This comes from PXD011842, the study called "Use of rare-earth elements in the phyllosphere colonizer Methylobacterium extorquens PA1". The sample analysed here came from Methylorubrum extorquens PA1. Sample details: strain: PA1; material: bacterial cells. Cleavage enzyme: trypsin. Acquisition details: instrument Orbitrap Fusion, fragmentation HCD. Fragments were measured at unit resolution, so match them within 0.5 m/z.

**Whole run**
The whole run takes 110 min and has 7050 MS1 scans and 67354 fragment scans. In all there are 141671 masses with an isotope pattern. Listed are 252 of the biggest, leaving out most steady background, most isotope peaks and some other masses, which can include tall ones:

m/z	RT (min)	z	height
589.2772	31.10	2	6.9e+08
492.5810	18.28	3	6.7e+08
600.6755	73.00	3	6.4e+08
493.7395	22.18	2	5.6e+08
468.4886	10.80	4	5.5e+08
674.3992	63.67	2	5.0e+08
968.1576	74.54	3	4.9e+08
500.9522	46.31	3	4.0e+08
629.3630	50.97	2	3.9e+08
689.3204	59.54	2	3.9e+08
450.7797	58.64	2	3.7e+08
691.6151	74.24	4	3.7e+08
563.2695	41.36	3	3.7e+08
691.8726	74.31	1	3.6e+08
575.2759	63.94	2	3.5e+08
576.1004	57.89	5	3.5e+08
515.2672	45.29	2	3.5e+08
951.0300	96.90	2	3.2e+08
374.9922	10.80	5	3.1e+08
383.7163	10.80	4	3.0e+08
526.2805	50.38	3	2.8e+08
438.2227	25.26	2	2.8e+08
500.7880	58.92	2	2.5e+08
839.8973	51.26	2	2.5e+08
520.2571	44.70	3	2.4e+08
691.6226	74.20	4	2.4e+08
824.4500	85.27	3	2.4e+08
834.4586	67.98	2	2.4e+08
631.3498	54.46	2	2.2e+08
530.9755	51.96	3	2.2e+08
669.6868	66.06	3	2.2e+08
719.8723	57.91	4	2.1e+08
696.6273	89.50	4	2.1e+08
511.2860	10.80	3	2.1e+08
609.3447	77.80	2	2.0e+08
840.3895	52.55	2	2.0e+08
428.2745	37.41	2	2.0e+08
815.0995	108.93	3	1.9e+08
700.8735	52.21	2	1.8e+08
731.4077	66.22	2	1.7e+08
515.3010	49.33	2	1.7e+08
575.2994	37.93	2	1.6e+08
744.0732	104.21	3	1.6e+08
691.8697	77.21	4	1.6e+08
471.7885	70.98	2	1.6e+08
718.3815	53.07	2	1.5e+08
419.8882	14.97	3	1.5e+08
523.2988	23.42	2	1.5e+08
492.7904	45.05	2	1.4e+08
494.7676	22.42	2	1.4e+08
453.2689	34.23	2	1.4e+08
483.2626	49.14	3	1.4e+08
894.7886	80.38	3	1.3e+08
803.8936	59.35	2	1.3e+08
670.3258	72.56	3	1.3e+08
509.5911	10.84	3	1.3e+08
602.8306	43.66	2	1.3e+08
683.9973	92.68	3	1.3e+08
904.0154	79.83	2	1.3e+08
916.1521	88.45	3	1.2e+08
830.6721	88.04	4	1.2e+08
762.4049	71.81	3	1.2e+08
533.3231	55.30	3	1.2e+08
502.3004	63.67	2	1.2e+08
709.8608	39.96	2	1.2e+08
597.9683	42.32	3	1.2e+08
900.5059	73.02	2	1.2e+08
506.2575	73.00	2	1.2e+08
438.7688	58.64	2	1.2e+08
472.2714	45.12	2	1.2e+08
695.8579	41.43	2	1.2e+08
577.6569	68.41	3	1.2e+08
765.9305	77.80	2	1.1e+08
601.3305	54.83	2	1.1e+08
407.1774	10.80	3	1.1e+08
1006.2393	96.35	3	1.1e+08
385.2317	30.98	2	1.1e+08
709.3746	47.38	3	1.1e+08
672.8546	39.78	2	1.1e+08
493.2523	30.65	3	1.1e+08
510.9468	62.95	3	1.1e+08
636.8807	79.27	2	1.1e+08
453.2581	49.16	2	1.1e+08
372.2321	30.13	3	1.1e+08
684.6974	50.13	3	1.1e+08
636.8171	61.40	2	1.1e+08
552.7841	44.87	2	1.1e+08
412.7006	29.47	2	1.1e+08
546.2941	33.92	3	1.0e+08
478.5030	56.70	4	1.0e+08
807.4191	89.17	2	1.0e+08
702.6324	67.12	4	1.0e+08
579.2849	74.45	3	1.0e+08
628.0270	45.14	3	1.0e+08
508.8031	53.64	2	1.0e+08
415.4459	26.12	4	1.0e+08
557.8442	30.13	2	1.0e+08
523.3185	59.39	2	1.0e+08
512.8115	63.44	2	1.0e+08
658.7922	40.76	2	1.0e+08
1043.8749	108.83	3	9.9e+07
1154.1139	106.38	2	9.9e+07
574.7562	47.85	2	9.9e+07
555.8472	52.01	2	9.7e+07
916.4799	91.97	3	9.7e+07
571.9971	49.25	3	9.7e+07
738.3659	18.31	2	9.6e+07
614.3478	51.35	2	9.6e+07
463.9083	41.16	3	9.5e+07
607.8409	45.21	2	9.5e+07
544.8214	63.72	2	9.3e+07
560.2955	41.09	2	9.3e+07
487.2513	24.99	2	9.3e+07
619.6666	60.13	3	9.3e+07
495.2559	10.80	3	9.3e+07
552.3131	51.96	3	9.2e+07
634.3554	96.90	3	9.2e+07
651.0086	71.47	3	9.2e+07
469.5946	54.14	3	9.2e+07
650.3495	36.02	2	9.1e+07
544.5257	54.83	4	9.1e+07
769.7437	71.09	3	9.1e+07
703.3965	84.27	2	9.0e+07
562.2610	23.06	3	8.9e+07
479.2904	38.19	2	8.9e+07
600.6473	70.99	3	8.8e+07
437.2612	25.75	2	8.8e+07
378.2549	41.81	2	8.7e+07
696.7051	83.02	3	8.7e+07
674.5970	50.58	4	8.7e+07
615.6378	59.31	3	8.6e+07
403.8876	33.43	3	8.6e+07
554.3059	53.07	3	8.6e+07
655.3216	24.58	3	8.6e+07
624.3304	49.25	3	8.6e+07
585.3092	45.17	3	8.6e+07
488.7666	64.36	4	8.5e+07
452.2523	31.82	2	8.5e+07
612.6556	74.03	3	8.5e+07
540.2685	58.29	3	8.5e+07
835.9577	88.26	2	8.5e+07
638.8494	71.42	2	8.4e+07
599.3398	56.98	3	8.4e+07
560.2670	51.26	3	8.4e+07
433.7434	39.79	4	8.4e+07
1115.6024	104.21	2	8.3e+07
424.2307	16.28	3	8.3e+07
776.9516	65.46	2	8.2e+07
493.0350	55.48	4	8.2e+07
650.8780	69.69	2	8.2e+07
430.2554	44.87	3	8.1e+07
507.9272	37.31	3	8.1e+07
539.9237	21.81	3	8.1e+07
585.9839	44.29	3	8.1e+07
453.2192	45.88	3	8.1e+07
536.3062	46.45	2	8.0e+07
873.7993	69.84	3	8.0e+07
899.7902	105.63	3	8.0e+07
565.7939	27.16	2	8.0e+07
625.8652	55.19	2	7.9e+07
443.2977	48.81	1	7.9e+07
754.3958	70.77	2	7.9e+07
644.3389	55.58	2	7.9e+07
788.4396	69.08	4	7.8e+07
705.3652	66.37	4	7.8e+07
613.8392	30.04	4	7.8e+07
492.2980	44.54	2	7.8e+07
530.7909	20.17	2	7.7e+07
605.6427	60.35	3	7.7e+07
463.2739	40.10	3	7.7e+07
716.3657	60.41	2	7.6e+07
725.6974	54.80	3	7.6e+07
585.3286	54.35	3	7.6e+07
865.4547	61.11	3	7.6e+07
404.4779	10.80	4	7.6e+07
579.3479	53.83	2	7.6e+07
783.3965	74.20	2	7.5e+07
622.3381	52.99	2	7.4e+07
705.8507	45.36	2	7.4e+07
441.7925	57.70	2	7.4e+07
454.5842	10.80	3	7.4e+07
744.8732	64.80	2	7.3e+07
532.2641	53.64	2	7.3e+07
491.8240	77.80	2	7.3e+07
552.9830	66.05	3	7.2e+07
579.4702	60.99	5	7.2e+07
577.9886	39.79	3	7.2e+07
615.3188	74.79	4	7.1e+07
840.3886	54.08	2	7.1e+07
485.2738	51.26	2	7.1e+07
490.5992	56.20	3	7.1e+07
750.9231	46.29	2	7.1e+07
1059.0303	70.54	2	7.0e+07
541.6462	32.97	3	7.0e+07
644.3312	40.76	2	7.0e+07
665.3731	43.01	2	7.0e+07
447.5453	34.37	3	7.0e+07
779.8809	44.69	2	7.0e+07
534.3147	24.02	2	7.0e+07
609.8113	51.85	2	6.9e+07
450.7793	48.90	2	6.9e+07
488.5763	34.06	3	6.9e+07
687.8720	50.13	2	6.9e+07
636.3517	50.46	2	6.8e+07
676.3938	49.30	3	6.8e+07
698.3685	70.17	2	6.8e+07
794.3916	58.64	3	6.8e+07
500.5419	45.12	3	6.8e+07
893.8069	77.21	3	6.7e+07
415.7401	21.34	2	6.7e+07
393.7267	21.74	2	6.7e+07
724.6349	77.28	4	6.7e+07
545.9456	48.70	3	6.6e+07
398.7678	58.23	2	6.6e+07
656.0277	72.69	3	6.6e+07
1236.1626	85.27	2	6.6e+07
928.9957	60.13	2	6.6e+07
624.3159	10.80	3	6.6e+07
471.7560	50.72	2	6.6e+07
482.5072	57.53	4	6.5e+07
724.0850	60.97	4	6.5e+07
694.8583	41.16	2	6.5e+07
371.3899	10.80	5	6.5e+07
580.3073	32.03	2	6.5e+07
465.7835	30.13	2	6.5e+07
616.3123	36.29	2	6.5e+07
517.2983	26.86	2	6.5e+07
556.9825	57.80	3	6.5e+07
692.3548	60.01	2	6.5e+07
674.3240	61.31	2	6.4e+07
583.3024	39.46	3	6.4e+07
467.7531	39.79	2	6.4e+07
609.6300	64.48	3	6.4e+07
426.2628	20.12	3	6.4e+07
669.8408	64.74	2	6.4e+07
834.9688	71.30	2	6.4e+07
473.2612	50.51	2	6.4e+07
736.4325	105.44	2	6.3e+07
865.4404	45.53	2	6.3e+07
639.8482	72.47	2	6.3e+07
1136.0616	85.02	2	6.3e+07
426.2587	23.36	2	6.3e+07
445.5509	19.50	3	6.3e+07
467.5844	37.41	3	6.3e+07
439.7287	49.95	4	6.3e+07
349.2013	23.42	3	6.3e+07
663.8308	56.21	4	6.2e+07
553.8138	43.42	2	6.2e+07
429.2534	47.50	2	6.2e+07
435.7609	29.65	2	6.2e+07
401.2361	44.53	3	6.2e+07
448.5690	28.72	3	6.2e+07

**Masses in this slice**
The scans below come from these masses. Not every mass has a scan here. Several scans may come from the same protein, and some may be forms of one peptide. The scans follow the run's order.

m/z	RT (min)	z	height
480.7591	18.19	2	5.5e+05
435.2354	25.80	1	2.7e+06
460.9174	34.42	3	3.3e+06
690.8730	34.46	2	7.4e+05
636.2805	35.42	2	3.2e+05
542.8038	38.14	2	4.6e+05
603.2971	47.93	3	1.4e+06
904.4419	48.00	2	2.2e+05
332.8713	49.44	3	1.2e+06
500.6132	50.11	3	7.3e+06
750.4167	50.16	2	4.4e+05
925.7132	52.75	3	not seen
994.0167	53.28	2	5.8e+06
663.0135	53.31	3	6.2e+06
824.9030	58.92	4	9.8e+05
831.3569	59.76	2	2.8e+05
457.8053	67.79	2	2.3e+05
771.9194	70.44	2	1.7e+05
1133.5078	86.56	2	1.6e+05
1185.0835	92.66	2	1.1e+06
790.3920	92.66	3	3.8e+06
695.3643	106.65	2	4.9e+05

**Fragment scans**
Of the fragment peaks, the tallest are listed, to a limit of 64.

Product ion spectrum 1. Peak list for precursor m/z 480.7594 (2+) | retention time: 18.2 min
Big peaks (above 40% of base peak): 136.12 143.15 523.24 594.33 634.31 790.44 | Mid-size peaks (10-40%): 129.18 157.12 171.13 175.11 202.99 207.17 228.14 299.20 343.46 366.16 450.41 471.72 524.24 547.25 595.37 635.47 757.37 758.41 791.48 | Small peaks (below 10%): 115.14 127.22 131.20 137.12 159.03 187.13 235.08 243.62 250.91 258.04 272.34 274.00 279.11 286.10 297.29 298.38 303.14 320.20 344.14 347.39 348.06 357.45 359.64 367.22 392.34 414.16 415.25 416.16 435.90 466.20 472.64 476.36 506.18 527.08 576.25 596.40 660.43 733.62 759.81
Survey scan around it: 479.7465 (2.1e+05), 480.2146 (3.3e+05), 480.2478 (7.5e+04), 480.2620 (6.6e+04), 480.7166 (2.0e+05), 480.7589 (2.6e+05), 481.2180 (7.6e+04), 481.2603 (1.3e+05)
What it could be:
1. AVGVSAETAR (very high, 99%)
Source protein: Transcriptional regulator MntR (mntR, A0A1P8QQV4, Methylorubrum extorquens)
Peak labels: a(2) 143.15 | y(6) 634.31 | y(8) 790.44 | y(1) 175.11 | b(3) 228.14 | b(2) 171.13 | y(1)-H2O 157.12 | y(5) 547.25 | y(8) iso1 791.48 | prec-H2O 2+ 471.72 | a(4) 299.20 | y(6) iso1 635.47 | y(4) 476.36 | b(5) 414.16

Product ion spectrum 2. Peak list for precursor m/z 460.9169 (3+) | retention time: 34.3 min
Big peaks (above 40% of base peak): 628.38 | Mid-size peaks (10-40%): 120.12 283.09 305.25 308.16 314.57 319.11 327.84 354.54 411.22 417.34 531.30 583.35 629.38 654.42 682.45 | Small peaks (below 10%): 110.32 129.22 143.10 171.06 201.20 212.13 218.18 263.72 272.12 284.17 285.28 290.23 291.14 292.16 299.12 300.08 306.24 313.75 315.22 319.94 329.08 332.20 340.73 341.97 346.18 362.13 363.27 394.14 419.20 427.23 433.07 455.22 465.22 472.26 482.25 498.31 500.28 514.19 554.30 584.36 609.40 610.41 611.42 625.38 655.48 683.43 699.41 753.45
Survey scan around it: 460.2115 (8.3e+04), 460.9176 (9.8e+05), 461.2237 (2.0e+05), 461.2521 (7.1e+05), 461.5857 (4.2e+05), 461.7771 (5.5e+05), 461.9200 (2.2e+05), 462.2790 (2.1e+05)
What it could be:
1. GLHFQVAPNAQAK (very high, 99%)
Source protein: dTDP-4-dehydrorhamnose 3,5-epimerase (rfbC, A0AAX3WLI8, Methylorubrum extorquens)
Peak labels: y(6) 628.38 | b(5) 583.35 | b(6) 682.45 | y(6) iso1 629.38 | y(6) 2+ 314.57 | Imm-F 120.12 | y(5) 531.30 | b(3) 308.16 | y(4) 417.34 | y(1)-H2O 129.22 | b(6) iso1 683.43 | b(5) iso1 584.36 | y(3) 346.18 | b(7) 753.45 | b(3)-H2O 290.23 | y(2) 218.18 | y(7) 699.41 | b(2) 171.06 | y(2)-NH3 201.20

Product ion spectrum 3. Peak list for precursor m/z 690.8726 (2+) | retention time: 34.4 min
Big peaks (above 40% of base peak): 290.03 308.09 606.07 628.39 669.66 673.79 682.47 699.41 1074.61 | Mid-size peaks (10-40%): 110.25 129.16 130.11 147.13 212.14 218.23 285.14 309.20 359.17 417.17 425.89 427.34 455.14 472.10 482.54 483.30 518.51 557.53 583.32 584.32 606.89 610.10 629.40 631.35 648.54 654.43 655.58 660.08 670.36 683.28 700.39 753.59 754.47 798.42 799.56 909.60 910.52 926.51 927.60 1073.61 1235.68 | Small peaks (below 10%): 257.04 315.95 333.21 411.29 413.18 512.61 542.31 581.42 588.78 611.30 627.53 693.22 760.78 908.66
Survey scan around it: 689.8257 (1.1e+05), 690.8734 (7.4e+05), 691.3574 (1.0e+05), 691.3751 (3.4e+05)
Same neutral mass as scan 2, at another charge and at about the same time. Shared peaks include scan 2's b(3), b(5), y(2), y(4), y(6) and y(7).
What it could be:
1. GLHFQVAPNAQAK (very high, 99%)
Source protein: dTDP-4-dehydrorhamnose 3,5-epimerase (rfbC, A0AAX3WLI8, Methylorubrum extorquens)
Peak labels: b(3) 308.09 | y(11) 2+ 606.07 | y(6) 628.39 | y(7) 699.41 | b(4) 455.14 | y(6) iso1 629.40 | b(5) 583.32 | y(10) 1073.61 | y(2) 218.23 | y(8) 798.42 | Imm-H 110.25 | y(9) 926.51 | y(7) iso1 700.39 | y(1)-H2O 129.16 | a(6) 654.43 | y(8) iso1 799.56 | y(4) 417.17 | a(4) 427.34 | y(1) 147.13 | b(8) 2+ 425.89

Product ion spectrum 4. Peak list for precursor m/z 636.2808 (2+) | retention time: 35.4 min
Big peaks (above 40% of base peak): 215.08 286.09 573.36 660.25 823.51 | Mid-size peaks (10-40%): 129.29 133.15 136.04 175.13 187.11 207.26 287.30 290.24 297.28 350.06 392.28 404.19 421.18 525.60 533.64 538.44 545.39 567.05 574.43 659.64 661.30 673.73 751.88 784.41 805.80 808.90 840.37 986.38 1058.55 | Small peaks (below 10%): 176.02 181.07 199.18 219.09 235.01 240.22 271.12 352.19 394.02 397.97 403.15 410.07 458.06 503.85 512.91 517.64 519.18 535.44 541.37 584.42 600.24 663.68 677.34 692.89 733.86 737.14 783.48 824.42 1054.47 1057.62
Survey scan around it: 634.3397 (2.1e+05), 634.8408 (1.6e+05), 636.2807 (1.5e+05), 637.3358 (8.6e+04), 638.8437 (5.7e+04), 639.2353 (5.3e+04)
What it could be:
1. VDAYYSPADDR (very high, 99%)
Source protein: dTDP-4-dehydrorhamnose 3,5-epimerase (rfbC, A0AAX3WLI8, Methylorubrum extorquens)
Peak labels: y(7) 823.51 | y(5) 573.36 | y(6) 660.25 | b(2) 215.08 | b(3) 286.09 | Imm-Y 136.04 | y(8) 986.38 | a(2) 187.11 | y(1) 175.13 | y(2) 290.24 | y(6) iso1 661.30 | y(5) iso1 574.43 | a(4) 421.18 | y(7) iso1 824.42 | y(4)-H2O 458.06

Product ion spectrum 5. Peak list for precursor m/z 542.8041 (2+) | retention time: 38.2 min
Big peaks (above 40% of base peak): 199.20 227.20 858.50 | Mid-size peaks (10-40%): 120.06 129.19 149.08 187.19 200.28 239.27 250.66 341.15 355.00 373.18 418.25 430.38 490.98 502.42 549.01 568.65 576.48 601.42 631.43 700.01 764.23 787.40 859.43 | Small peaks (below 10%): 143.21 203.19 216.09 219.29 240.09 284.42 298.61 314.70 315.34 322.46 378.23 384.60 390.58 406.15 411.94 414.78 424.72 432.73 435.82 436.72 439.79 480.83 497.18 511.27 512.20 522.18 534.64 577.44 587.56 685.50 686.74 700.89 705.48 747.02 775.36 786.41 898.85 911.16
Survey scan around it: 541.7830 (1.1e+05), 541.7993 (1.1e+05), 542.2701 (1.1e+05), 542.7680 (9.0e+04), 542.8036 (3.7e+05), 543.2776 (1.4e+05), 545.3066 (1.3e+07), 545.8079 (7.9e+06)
What it could be:
1. LIAGVEEPTR (very high, 99%)
Source protein: ABC transporter ATP-binding protein (BK022_25215, A0A1S1P3X9, Methylorubrum extorquens)
Peak labels: y(8) 858.50 | a(2) 199.20 | b(2) 227.20 | y(7) 787.40 | y(5) 631.43 | y(8) iso1 859.43 | y(3) 373.18 | y(4) 502.42

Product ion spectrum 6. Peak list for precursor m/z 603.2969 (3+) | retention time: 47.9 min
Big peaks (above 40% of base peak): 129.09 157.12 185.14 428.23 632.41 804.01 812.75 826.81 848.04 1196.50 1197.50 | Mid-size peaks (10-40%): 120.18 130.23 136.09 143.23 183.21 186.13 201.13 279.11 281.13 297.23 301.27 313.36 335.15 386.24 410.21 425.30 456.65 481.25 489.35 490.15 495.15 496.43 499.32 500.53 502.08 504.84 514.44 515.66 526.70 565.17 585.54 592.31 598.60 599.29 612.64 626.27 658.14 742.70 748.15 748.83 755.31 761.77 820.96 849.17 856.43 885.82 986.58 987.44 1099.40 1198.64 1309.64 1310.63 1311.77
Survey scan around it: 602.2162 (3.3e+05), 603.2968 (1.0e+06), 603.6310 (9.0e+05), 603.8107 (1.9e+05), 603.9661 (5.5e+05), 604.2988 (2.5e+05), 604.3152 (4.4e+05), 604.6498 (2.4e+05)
What it could be:
1. LAEGKLPLC[Carbamidomethyl]AEMC[Carbamidomethyl]STK (very high, 99%)
Source protein: Formate dehydrogenase (fdh3B, Q84FZ7, Methylorubrum extorquens)
Peak labels: a(2) 157.12 | y(15) 2+ 848.04 | y(10) 1196.50 | b(2) 185.14 | y(14) 2+ 812.75 | y(1)-H2O 129.09 | b(5) 499.32 | y(13) 2+ 748.15 | y(5) 626.27 | y(6) 755.31 | y(11) 1309.64 | y(11) iso1 1310.63 | b(11) 2+ 592.31 | y(4) 495.15 | y(3) 335.15 | b(5)-H2O 481.25 | y(9) 1099.40

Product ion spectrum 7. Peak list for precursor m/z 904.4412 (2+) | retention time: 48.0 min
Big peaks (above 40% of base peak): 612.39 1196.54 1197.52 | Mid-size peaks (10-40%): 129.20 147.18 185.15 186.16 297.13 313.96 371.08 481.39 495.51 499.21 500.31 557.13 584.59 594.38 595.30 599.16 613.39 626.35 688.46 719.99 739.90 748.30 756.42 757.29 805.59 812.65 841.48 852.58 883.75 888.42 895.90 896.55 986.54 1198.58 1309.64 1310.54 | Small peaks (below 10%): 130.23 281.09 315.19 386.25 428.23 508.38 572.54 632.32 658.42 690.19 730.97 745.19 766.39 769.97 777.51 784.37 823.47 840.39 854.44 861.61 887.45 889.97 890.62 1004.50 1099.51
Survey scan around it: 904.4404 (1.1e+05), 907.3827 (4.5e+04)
The same neutral mass as scan 6, at another charge and at about the same time. Recurring here: scan 6's b(2), b(5), y(5), y(9), y(10), y(11) and y(14) 2+.
What it could be:
1. LAEGKLPLC[Carbamidomethyl]AEMC[Carbamidomethyl]STK (very high, 99%)
Source protein: Formate dehydrogenase (fdh3B, Q84FZ7, Methylorubrum extorquens)
Peak labels: y(10) 1196.54 | b(6) 612.39 | b(6) iso1 613.39 | b(5) 499.21 | y(1)-H2O 129.20 | y(11) 1309.64 | b(5)-H2O 481.39 | b(6)-NH3 595.30 | b(2) 185.15 | b(6)-H2O 594.38 | y(5) 626.35 | y(8) 986.54 | b(4) 371.08 | y(14) 2+ 812.65 | y(1) 147.18 | b(8)-NH3 805.59 | y(9) 1099.51

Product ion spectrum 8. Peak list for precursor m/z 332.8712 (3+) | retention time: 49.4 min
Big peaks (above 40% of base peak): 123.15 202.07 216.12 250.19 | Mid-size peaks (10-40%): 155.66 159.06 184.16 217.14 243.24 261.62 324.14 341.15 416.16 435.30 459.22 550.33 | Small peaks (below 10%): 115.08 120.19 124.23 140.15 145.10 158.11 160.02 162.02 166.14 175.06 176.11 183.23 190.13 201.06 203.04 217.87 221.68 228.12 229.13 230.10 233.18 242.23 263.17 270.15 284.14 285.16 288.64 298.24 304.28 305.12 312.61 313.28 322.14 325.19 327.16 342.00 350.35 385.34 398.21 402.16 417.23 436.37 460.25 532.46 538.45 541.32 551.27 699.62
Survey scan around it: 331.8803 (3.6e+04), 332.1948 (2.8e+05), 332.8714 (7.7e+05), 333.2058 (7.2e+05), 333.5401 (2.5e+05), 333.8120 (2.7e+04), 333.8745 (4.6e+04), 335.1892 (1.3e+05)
What it could be: unassigned

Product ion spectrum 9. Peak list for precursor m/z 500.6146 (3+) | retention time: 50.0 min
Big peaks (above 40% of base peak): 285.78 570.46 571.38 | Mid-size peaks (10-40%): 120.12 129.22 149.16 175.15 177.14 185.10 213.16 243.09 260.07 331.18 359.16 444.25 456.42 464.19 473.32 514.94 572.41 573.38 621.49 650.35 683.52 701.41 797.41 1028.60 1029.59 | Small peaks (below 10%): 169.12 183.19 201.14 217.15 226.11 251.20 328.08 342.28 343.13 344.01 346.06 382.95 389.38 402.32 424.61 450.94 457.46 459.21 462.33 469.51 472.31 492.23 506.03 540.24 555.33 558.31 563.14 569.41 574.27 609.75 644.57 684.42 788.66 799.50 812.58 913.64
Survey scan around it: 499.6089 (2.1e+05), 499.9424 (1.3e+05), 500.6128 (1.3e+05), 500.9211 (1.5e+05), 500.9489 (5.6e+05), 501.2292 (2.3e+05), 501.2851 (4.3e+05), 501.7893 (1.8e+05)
What it could be:
1. MQVIDTEIPAVKR (very high, 99%)
Source protein: dTDP-4-dehydrorhamnose 3,5-epimerase (rfbC, A0AAX3WLI8, Methylorubrum extorquens)
Peak labels: y(5) 570.46 | y(5) 2+ 285.78 | b(2) 260.07 | a(3) 331.18 | a(4) 444.25 | y(1) 175.15 | y(6) 683.52 | y(9) 1028.60 | y(4) 473.32 | b(2)-NH3 243.09 | y(9) 2+ 514.94 | b(3) 359.16 | y(3) 402.32 | y(6) 2+ 342.28 | y(6) iso1 684.42 | y(8) 913.64 | b(4) 472.31 | y(7) 812.58

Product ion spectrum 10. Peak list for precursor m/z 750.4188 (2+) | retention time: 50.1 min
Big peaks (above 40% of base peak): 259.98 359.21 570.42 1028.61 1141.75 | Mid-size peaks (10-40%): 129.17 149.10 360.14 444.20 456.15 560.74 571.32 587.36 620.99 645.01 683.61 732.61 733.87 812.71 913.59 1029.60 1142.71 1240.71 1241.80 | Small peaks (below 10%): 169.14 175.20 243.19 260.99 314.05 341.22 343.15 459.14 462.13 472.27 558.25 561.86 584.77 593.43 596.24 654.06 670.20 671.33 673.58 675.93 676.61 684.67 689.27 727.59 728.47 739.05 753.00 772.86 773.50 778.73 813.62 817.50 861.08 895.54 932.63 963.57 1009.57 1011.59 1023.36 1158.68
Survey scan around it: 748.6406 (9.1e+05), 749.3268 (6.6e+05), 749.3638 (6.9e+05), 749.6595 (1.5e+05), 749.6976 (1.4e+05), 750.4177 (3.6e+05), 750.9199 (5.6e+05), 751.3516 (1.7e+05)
Same neutral mass as scan 9, at another charge and at about the same time. Recurring here: that scan's b(3), b(4), y(1), y(5), y(6), y(7), y(8) and y(9).
What it could be:
1. MQVIDTEIPAVKR (very high, 99%)
Source protein: dTDP-4-dehydrorhamnose 3,5-epimerase (rfbC, A0AAX3WLI8, Methylorubrum extorquens)
Peak labels: b(2) 259.98 | b(3) 359.21 | y(9) 1028.61 | y(5) 570.42 | y(10) 1141.75 | y(11) 1240.71 | y(6) 683.61 | y(8) 913.59 | y(11) 2+ 620.99 | y(9) iso1 1029.60 | y(11) iso1 1241.80 | b(5) 587.36 | y(7) 812.71 | y(10) iso1 1142.71 | b(3) iso1 360.14 | y(12)-H2O 2+ 675.93 | y(1) 175.20 | b(3)-H2O 341.22 | b(9)-H2O 1009.57 | b(4) 472.27 | b(2)-NH3 243.19 | y(7) iso1 813.62 | y(8)-H2O 895.54 | y(9)-NH3 1011.59 | y(6) iso1 684.67 | b(7) 817.50

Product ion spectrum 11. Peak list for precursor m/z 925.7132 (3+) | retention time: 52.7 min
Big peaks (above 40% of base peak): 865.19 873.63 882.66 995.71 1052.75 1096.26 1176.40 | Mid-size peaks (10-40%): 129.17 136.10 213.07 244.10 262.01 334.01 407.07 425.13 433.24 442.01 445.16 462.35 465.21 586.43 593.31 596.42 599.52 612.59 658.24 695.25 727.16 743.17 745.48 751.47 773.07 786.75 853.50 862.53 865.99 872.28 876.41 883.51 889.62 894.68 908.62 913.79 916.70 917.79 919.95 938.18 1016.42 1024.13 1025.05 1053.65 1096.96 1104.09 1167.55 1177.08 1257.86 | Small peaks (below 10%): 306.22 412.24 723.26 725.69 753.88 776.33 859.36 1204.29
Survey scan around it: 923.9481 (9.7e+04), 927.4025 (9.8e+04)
What it could be:
1. C[Carbamidomethyl]TYC[Carbamidomethyl]SGGPEPDFSTAEYEKYGSNR (very high, 99%)
Source protein: Formate dehydrogenase (fdh3B, Q84FZ7, Methylorubrum extorquens)
Peak labels: y(15) 2+ 882.66 | y(20) 2+ 1096.26 | b(8)-H2O 865.19 | y(17) 2+ 995.71 | y(19) 2+ 1052.75 | y(15)-H2O 2+ 873.63 | y(21) 2+ 1176.40 | y(18) 2+ 1024.13 | b(3) 425.13 | b(2) 262.01 | y(22) 2+ 1257.86 | prec-H2O 3+ 919.95 | b(8)-H2O iso1 865.99 | b(2)-H2O 244.10 | b(3)-H2O 407.07 | y(7) 853.50 | Imm-Y 136.10 | y(5) 596.42 | y(4) 433.24 | y(8) 1016.42 | y(13) 2+ 776.33

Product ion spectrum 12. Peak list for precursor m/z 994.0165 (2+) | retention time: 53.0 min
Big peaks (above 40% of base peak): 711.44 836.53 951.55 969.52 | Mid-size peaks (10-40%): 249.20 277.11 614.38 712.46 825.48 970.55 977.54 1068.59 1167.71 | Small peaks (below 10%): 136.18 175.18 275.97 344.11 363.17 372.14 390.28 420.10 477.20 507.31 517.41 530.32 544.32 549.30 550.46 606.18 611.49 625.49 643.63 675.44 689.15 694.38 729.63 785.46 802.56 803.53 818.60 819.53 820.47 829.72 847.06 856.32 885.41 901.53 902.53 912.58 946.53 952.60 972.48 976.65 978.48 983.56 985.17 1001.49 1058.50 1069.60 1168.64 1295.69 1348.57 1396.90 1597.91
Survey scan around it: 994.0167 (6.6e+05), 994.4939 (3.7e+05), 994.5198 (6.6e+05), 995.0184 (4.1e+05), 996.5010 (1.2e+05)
What it could be:
1. YLLSNTQVVGSNPPPGSTR (very high, 99%)
Source protein: Hint domain-containing protein (KEC54_23580, A0AAX3WEF3, Methylorubrum extorquens)
Peak labels: y(7) 711.44 | y(10)-H2O 951.55 | y(10) 969.52 | y(11) 1068.59 | y(6) 614.38 | b(2) 277.11 | y(7) iso1 712.46 | y(8) 825.48 | a(2) 249.20 | y(12) 1167.71 | y(10) iso1 970.55 | y(5) 517.41 | y(9) or y(18) 2+ 912.58 | y(11) iso1 1069.60 | b(8)-NH3 902.53 | y(1) 175.18 | y(13) 1295.69 | b(7)-NH3 803.53 | b(6)-NH3 675.44 | b(10)-NH3 1058.50 | y(10)-H2O iso1 952.60 | b(8)-H2O 901.53 | y(16) 1597.91 | y(7)-NH3 694.38 | y(3) 363.17 | prec-H2O 2+ 985.17 | y(12) iso1 1168.64 | y(14) 1396.90 | b(3)-H2O 372.14 | b(7)-H2O 802.56 | b(3) 390.28 | b(7) 820.47 | b(4) 477.20 | b(9)-NH3 1001.49

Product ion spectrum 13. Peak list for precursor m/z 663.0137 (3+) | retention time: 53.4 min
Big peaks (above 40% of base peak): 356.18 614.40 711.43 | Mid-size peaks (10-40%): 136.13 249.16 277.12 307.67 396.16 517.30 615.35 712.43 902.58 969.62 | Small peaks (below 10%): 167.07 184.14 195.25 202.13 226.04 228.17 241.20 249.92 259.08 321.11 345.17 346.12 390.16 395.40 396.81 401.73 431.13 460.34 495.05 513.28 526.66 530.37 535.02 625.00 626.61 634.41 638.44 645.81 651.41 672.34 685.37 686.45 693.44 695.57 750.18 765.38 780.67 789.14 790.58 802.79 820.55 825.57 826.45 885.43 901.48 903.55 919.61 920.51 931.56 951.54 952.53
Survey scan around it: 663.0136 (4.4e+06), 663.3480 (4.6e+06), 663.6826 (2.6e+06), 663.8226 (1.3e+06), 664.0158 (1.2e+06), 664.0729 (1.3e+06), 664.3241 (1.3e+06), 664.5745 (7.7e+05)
The same neutral mass as scan 12, at another charge and at about the same time. Recurring here: that scan's b(2), b(3), b(7), y(5), y(6), y(7), y(8) and y(10).
What it could be:
1. YLLSNTQVVGSNPPPGSTR (very high, 99%)
Source protein: Hint domain-containing protein (KEC54_23580, A0AAX3WEF3, Methylorubrum extorquens)
Peak labels: y(7) 711.43 | y(7) 2+ 356.18 | y(6) 614.40 | y(6) 2+ 307.67 | a(2) 249.16 | y(5) 517.30 | b(2) 277.12 | y(7) iso1 712.43 | y(10) 969.62 | Imm-Y 136.13 | b(8)-NH3 902.58 | y(6) iso1 615.35 | b(7) 820.55 | b(8) 2+ or b(4)-NH3 460.34 | y(8) 825.57 | b(8) 919.61 | b(3) 390.16 | y(8) iso1 826.45 | y(7)-H2O 693.44 | b(8)-NH3 iso1 903.55 | y(11) 2+ 535.02

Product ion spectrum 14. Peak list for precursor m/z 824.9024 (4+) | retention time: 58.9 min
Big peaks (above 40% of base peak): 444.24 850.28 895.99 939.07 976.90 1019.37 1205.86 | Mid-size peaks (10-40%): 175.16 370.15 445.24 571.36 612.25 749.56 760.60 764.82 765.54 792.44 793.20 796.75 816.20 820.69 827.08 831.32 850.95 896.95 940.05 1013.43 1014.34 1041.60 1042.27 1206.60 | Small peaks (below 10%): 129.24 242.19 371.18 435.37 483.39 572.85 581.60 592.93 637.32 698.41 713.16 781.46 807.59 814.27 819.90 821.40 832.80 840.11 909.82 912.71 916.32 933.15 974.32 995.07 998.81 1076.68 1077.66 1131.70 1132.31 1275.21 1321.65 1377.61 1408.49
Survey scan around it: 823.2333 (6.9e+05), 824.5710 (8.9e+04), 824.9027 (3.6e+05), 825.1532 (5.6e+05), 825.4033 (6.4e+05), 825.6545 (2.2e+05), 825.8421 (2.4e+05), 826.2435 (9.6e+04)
What it could be: unidentified

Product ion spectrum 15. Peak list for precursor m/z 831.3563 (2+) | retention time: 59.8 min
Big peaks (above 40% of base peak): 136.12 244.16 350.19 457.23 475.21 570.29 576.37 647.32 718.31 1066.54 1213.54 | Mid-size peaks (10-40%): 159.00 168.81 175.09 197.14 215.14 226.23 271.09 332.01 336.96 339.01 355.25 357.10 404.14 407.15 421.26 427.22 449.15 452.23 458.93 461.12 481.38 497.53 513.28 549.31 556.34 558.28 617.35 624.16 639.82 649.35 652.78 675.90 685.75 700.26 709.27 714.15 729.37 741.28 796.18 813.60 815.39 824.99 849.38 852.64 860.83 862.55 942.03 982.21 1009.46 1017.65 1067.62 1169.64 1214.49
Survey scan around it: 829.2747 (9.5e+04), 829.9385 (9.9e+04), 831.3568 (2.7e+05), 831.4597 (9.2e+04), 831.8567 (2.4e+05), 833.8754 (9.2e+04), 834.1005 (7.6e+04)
What it could be:
1. ADYVFGC[Carbamidomethyl]MAAN[Deamidated]GQTR (very high, 98%)
Source protein: Orf3 (P71515, Methylorubrum extorquens)
Peak labels: Imm-Y 136.12 | y(5) 576.37 | b(3) 350.19 | y(7) 718.31 | y(11) 1213.54 | y(10) 1066.54 | y(6) 647.32 | y(8) 849.38 | y(4) 461.12 | b(4) 449.15 | a(4) 421.26 | y(10) iso1 1067.62 | y(9) 1009.46 | y(5)-H2O 558.28 | y(3) 404.14 | y(1) 175.09 | y(11) iso1 1214.49 | a(2) 159.00

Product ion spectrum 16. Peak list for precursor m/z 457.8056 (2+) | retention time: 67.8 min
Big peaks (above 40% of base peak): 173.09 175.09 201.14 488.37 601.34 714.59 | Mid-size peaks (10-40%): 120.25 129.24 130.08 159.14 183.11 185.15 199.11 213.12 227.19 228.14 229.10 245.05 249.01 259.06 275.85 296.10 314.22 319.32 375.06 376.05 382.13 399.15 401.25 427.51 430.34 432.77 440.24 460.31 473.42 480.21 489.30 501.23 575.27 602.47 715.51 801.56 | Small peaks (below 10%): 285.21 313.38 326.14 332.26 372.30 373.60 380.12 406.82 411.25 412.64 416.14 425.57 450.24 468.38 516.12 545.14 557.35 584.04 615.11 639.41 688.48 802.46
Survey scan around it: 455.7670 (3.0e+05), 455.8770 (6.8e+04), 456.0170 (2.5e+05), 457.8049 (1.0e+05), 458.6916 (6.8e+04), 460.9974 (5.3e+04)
What it could be:
1. LSLLLVTR (very high, 99%)
Source protein: DUF2867 domain-containing protein (KEC54_06405, A0AAX3WKY7, Methylorubrum extorquens)
Peak labels: y(4) 488.37 | y(5) 601.34 | y(6) 714.59 | b(2) 201.14 | a(2) 173.09 | y(1) 175.09 | b(3)-H2O 296.10 | y(3) 375.06 | y(5) iso1 602.47 | y(7) 801.56 | y(4) iso1 489.30 | b(2)-H2O 183.11 | b(3) 314.22 | y(6) iso1 715.51 | b(6) 639.41 | y(7) iso1 802.46

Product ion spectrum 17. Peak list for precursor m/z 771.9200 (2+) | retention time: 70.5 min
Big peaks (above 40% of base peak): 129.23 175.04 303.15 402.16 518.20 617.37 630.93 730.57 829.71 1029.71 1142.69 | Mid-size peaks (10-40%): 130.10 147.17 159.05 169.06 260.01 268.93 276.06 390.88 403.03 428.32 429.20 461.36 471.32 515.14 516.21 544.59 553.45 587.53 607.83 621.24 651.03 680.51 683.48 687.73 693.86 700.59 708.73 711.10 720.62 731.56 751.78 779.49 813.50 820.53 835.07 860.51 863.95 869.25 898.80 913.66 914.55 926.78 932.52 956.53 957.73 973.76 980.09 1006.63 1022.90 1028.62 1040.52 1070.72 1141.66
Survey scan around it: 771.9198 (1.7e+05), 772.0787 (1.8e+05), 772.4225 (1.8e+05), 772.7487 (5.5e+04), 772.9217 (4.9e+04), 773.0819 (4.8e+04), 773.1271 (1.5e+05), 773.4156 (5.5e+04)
What it could be:
1. [Carbamyl]-MQVIDTEIPAVKR (low, 40%)
Source protein: dTDP-4-dehydrorhamnose 3,5-epimerase (rfbC, A0AAX3WLI8, Methylorubrum extorquens), if the peptide is right
Peak labels: y(2) or b(2) 303.15 | b(3) or y(3) 402.16 | y(1) or b(1) 175.04 | b(4) 515.14 | y(6) 683.48 | y(9) 1028.62 | b(7) 860.51 | a(1) 147.17 | y(8) 913.66 | y(10) or b(10) 1141.66 | b(8)-NH3 956.53

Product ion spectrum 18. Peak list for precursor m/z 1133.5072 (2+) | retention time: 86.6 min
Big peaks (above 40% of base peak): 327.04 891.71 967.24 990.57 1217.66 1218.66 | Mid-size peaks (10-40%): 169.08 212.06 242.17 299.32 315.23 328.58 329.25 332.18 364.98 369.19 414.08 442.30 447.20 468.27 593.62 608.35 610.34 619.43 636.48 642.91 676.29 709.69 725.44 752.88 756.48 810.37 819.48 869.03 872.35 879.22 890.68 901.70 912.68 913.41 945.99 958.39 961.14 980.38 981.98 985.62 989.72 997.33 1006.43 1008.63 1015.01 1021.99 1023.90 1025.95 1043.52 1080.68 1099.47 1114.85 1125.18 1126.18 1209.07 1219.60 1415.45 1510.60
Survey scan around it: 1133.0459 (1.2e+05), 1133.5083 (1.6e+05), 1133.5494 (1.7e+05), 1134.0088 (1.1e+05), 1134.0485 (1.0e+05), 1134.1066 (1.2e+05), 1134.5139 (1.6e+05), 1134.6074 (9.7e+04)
What it could be: no confident match

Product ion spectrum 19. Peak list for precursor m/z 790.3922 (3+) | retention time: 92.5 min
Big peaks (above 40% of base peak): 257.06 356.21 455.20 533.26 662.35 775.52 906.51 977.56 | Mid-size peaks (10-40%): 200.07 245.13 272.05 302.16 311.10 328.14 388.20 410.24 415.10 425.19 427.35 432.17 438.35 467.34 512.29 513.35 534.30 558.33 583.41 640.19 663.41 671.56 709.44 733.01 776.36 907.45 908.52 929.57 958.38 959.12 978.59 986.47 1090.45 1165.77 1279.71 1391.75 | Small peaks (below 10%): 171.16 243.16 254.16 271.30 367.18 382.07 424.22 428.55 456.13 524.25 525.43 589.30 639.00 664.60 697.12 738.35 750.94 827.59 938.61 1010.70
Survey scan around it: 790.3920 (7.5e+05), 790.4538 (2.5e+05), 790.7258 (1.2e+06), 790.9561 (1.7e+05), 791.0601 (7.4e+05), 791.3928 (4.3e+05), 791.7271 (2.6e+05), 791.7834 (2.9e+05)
What it could be:
1. GAQVVGPVGNVDDALAMIETC[Carbamidomethyl]PR (very high, 99%)
Source protein: Response regulator (BK022_14300, A0A1S1P890, Methylorubrum extorquens)
Peak labels: y(5) 662.35 | y(6) 775.52 | b(4) 356.21 | y(8) 977.56 | b(5) 455.20 | b(3) 257.06 | y(7) 906.51 | y(4) 533.26 | y(3) 432.17 | y(7) iso1 907.45 | y(5) iso1 663.41 | y(2) 272.05 | b(14) 2+ 640.19 | y(4) iso1 534.30 | b(6) 512.29 | y(6) iso1 776.36 | y(18) 2+ 958.38 | y(6) 2+ 388.20 | y(3)-NH3 415.10 | y(12) 1391.75 | y(9) 1090.45 | b(14) 1279.71 | y(17) 2+ 929.57 | b(15) 2+ 697.12 | y(2)-H2O 254.16 | y(11) 2+ 639.00 | b(5) iso1 456.13

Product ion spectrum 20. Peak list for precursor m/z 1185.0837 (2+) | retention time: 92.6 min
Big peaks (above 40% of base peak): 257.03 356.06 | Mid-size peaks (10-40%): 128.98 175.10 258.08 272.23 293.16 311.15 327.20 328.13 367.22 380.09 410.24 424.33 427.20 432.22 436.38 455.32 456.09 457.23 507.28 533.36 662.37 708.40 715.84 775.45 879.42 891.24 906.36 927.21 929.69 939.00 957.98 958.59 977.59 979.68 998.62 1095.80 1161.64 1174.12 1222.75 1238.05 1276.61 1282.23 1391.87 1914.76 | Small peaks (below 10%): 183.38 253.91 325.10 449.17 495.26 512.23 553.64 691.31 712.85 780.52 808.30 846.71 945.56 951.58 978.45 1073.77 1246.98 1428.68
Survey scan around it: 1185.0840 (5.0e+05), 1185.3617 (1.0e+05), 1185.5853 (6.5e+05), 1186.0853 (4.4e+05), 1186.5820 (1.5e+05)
The same neutral mass as scan 19, at another charge and at about the same time. The peaks in common include scan 19's y(4), y(5), y(6), y(7), y(8), y(12), y(17) 2+ and y(18) 2+.
What it could be:
1. GAQVVGPVGNVDDALAMIETC[Carbamidomethyl]PR (very high, 99%)
Source protein: Response regulator (BK022_14300, A0A1S1P890, Methylorubrum extorquens)
Peak labels: b(3) 257.03 | b(4) 356.06 | y(2) 272.23 | y(5) 662.37 | y(3) 432.22 | y(8) 977.59 | y(7) 906.36 | a(5) 427.20 | y(6) 775.45 | y(4) 533.36 | b(5) 455.32 | a(4) 328.13 | b(10) 879.42 | y(18) 2+ 957.98 | y(11) 1276.61 | y(12) 1391.87 | b(2) 128.98 | y(10) 1161.64 | y(1) 175.10 | y(17) 2+ 929.69 | y(18) 1914.76 | b(8) 708.40 | b(6) 512.23 | b(8)-NH3 691.31 | b(6)-NH3 495.26

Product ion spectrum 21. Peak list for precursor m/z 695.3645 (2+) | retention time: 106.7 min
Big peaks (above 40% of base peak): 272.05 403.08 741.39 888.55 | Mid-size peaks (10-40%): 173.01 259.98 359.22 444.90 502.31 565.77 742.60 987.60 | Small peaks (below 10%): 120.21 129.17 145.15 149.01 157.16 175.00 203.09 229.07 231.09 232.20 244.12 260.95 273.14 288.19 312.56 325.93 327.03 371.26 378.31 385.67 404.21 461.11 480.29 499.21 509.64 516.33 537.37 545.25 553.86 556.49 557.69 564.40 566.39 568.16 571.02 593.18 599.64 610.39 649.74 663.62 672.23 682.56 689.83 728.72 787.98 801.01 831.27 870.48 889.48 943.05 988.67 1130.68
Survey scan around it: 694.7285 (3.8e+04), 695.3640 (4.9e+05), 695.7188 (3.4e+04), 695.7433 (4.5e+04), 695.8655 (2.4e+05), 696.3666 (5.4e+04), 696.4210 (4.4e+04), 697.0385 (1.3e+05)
What it could be:
1. [Carbamyl]-EVMVFPVADALR (high, 90%)
Source protein: Response regulator (BK022_14300, A0A1S1P890, Methylorubrum extorquens)
Peak labels: b(2) 272.05 | y(8) 888.55 | y(7) 741.39 | b(3) 403.08 | y(9) 987.60 | b(1) 173.01 | b(4) 502.31 | y(8) 2+ 444.90 | y(3) 359.22 | a(1) 145.15 | y(8) iso1 889.48 | y(5) 545.25 | y(9) iso1 988.67 | a(2) 244.12 | y(1) 175.00 | y(1)-H2O 157.16 | b(3) iso1 404.21 | y(2) 288.19 | y(8)-H2O 870.48 | y(7) 2+ 371.26

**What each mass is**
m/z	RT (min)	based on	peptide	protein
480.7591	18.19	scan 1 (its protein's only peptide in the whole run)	AVGVSAETAR	mntR (rests on one peptide)
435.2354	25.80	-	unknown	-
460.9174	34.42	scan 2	GLHFQVAPNAQAK	rfbC
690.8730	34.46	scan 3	GLHFQVAPNAQAK	rfbC
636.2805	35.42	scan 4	VDAYYSPADDR	rfbC
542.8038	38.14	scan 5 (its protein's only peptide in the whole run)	LIAGVEEPTR	ABC transporter ATP-binding protein (A0A1S1P3X9) (rests on one peptide)
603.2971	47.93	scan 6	LAEGKLPLC[Carbamidomethyl]AEMC[Carbamidomethyl]STK	fdh3B
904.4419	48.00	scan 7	LAEGKLPLC[Carbamidomethyl]AEMC[Carbamidomethyl]STK	fdh3B
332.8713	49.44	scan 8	unknown	-
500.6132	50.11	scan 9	MQVIDTEIPAVKR	rfbC
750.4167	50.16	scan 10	MQVIDTEIPAVKR	rfbC
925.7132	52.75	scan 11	C[Carbamidomethyl]TYC[Carbamidomethyl]SGGPEPDFSTAEYEKYGSNR	fdh3B
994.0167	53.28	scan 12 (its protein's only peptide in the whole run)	YLLSNTQVVGSNPPPGSTR	Hint domain-containing protein (A0AAX3WEF3) (rests on one peptide)
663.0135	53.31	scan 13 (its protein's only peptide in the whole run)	YLLSNTQVVGSNPPPGSTR	Hint domain-containing protein (A0AAX3WEF3) (rests on one peptide)
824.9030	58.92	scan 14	unknown	-
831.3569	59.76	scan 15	ADYVFGC[Carbamidomethyl]MAAN[Deamidated]GQTR	Orf3 (P71515)
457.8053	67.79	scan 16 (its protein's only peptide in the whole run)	LSLLLVTR	DUF2867 domain-containing protein (A0AAX3WKY7) (rests on one peptide)
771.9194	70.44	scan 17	[Carbamyl]-MQVIDTEIPAVKR (only a guess)	rfbC, if the peptide is right
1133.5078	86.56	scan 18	unknown	-
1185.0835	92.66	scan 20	GAQVVGPVGNVDDALAMIETC[Carbamidomethyl]PR	Response regulator (A0A1S1P890)
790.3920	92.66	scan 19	GAQVVGPVGNVDDALAMIETC[Carbamidomethyl]PR	Response regulator (A0A1S1P890)
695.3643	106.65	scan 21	[Carbamyl]-EVMVFPVADALR	Response regulator (A0A1S1P890)

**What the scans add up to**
- Scans 2, 3, 4, 9 and 10: 3 peptides of dTDP-4-dehydrorhamnose 3,5-epimerase (rfbC, A0AAX3WLI8, Methylorubrum extorquens). These scans cover residues 1-13, 60-72 and 134-144 of its 183 residues. Scan 17 may belong here too.
- Scans 6, 7 and 11: 2 peptides of Formate dehydrogenase (fdh3B, Q84FZ7, Methylorubrum extorquens). These scans cover residues 119-158 of its 198 residues.
- Scans 19, 20 and 21: 2 peptides of Response regulator (BK022_14300, A0A1S1P890, Methylorubrum extorquens). These scans cover residues 34-56 and 68-79 of its 126 residues.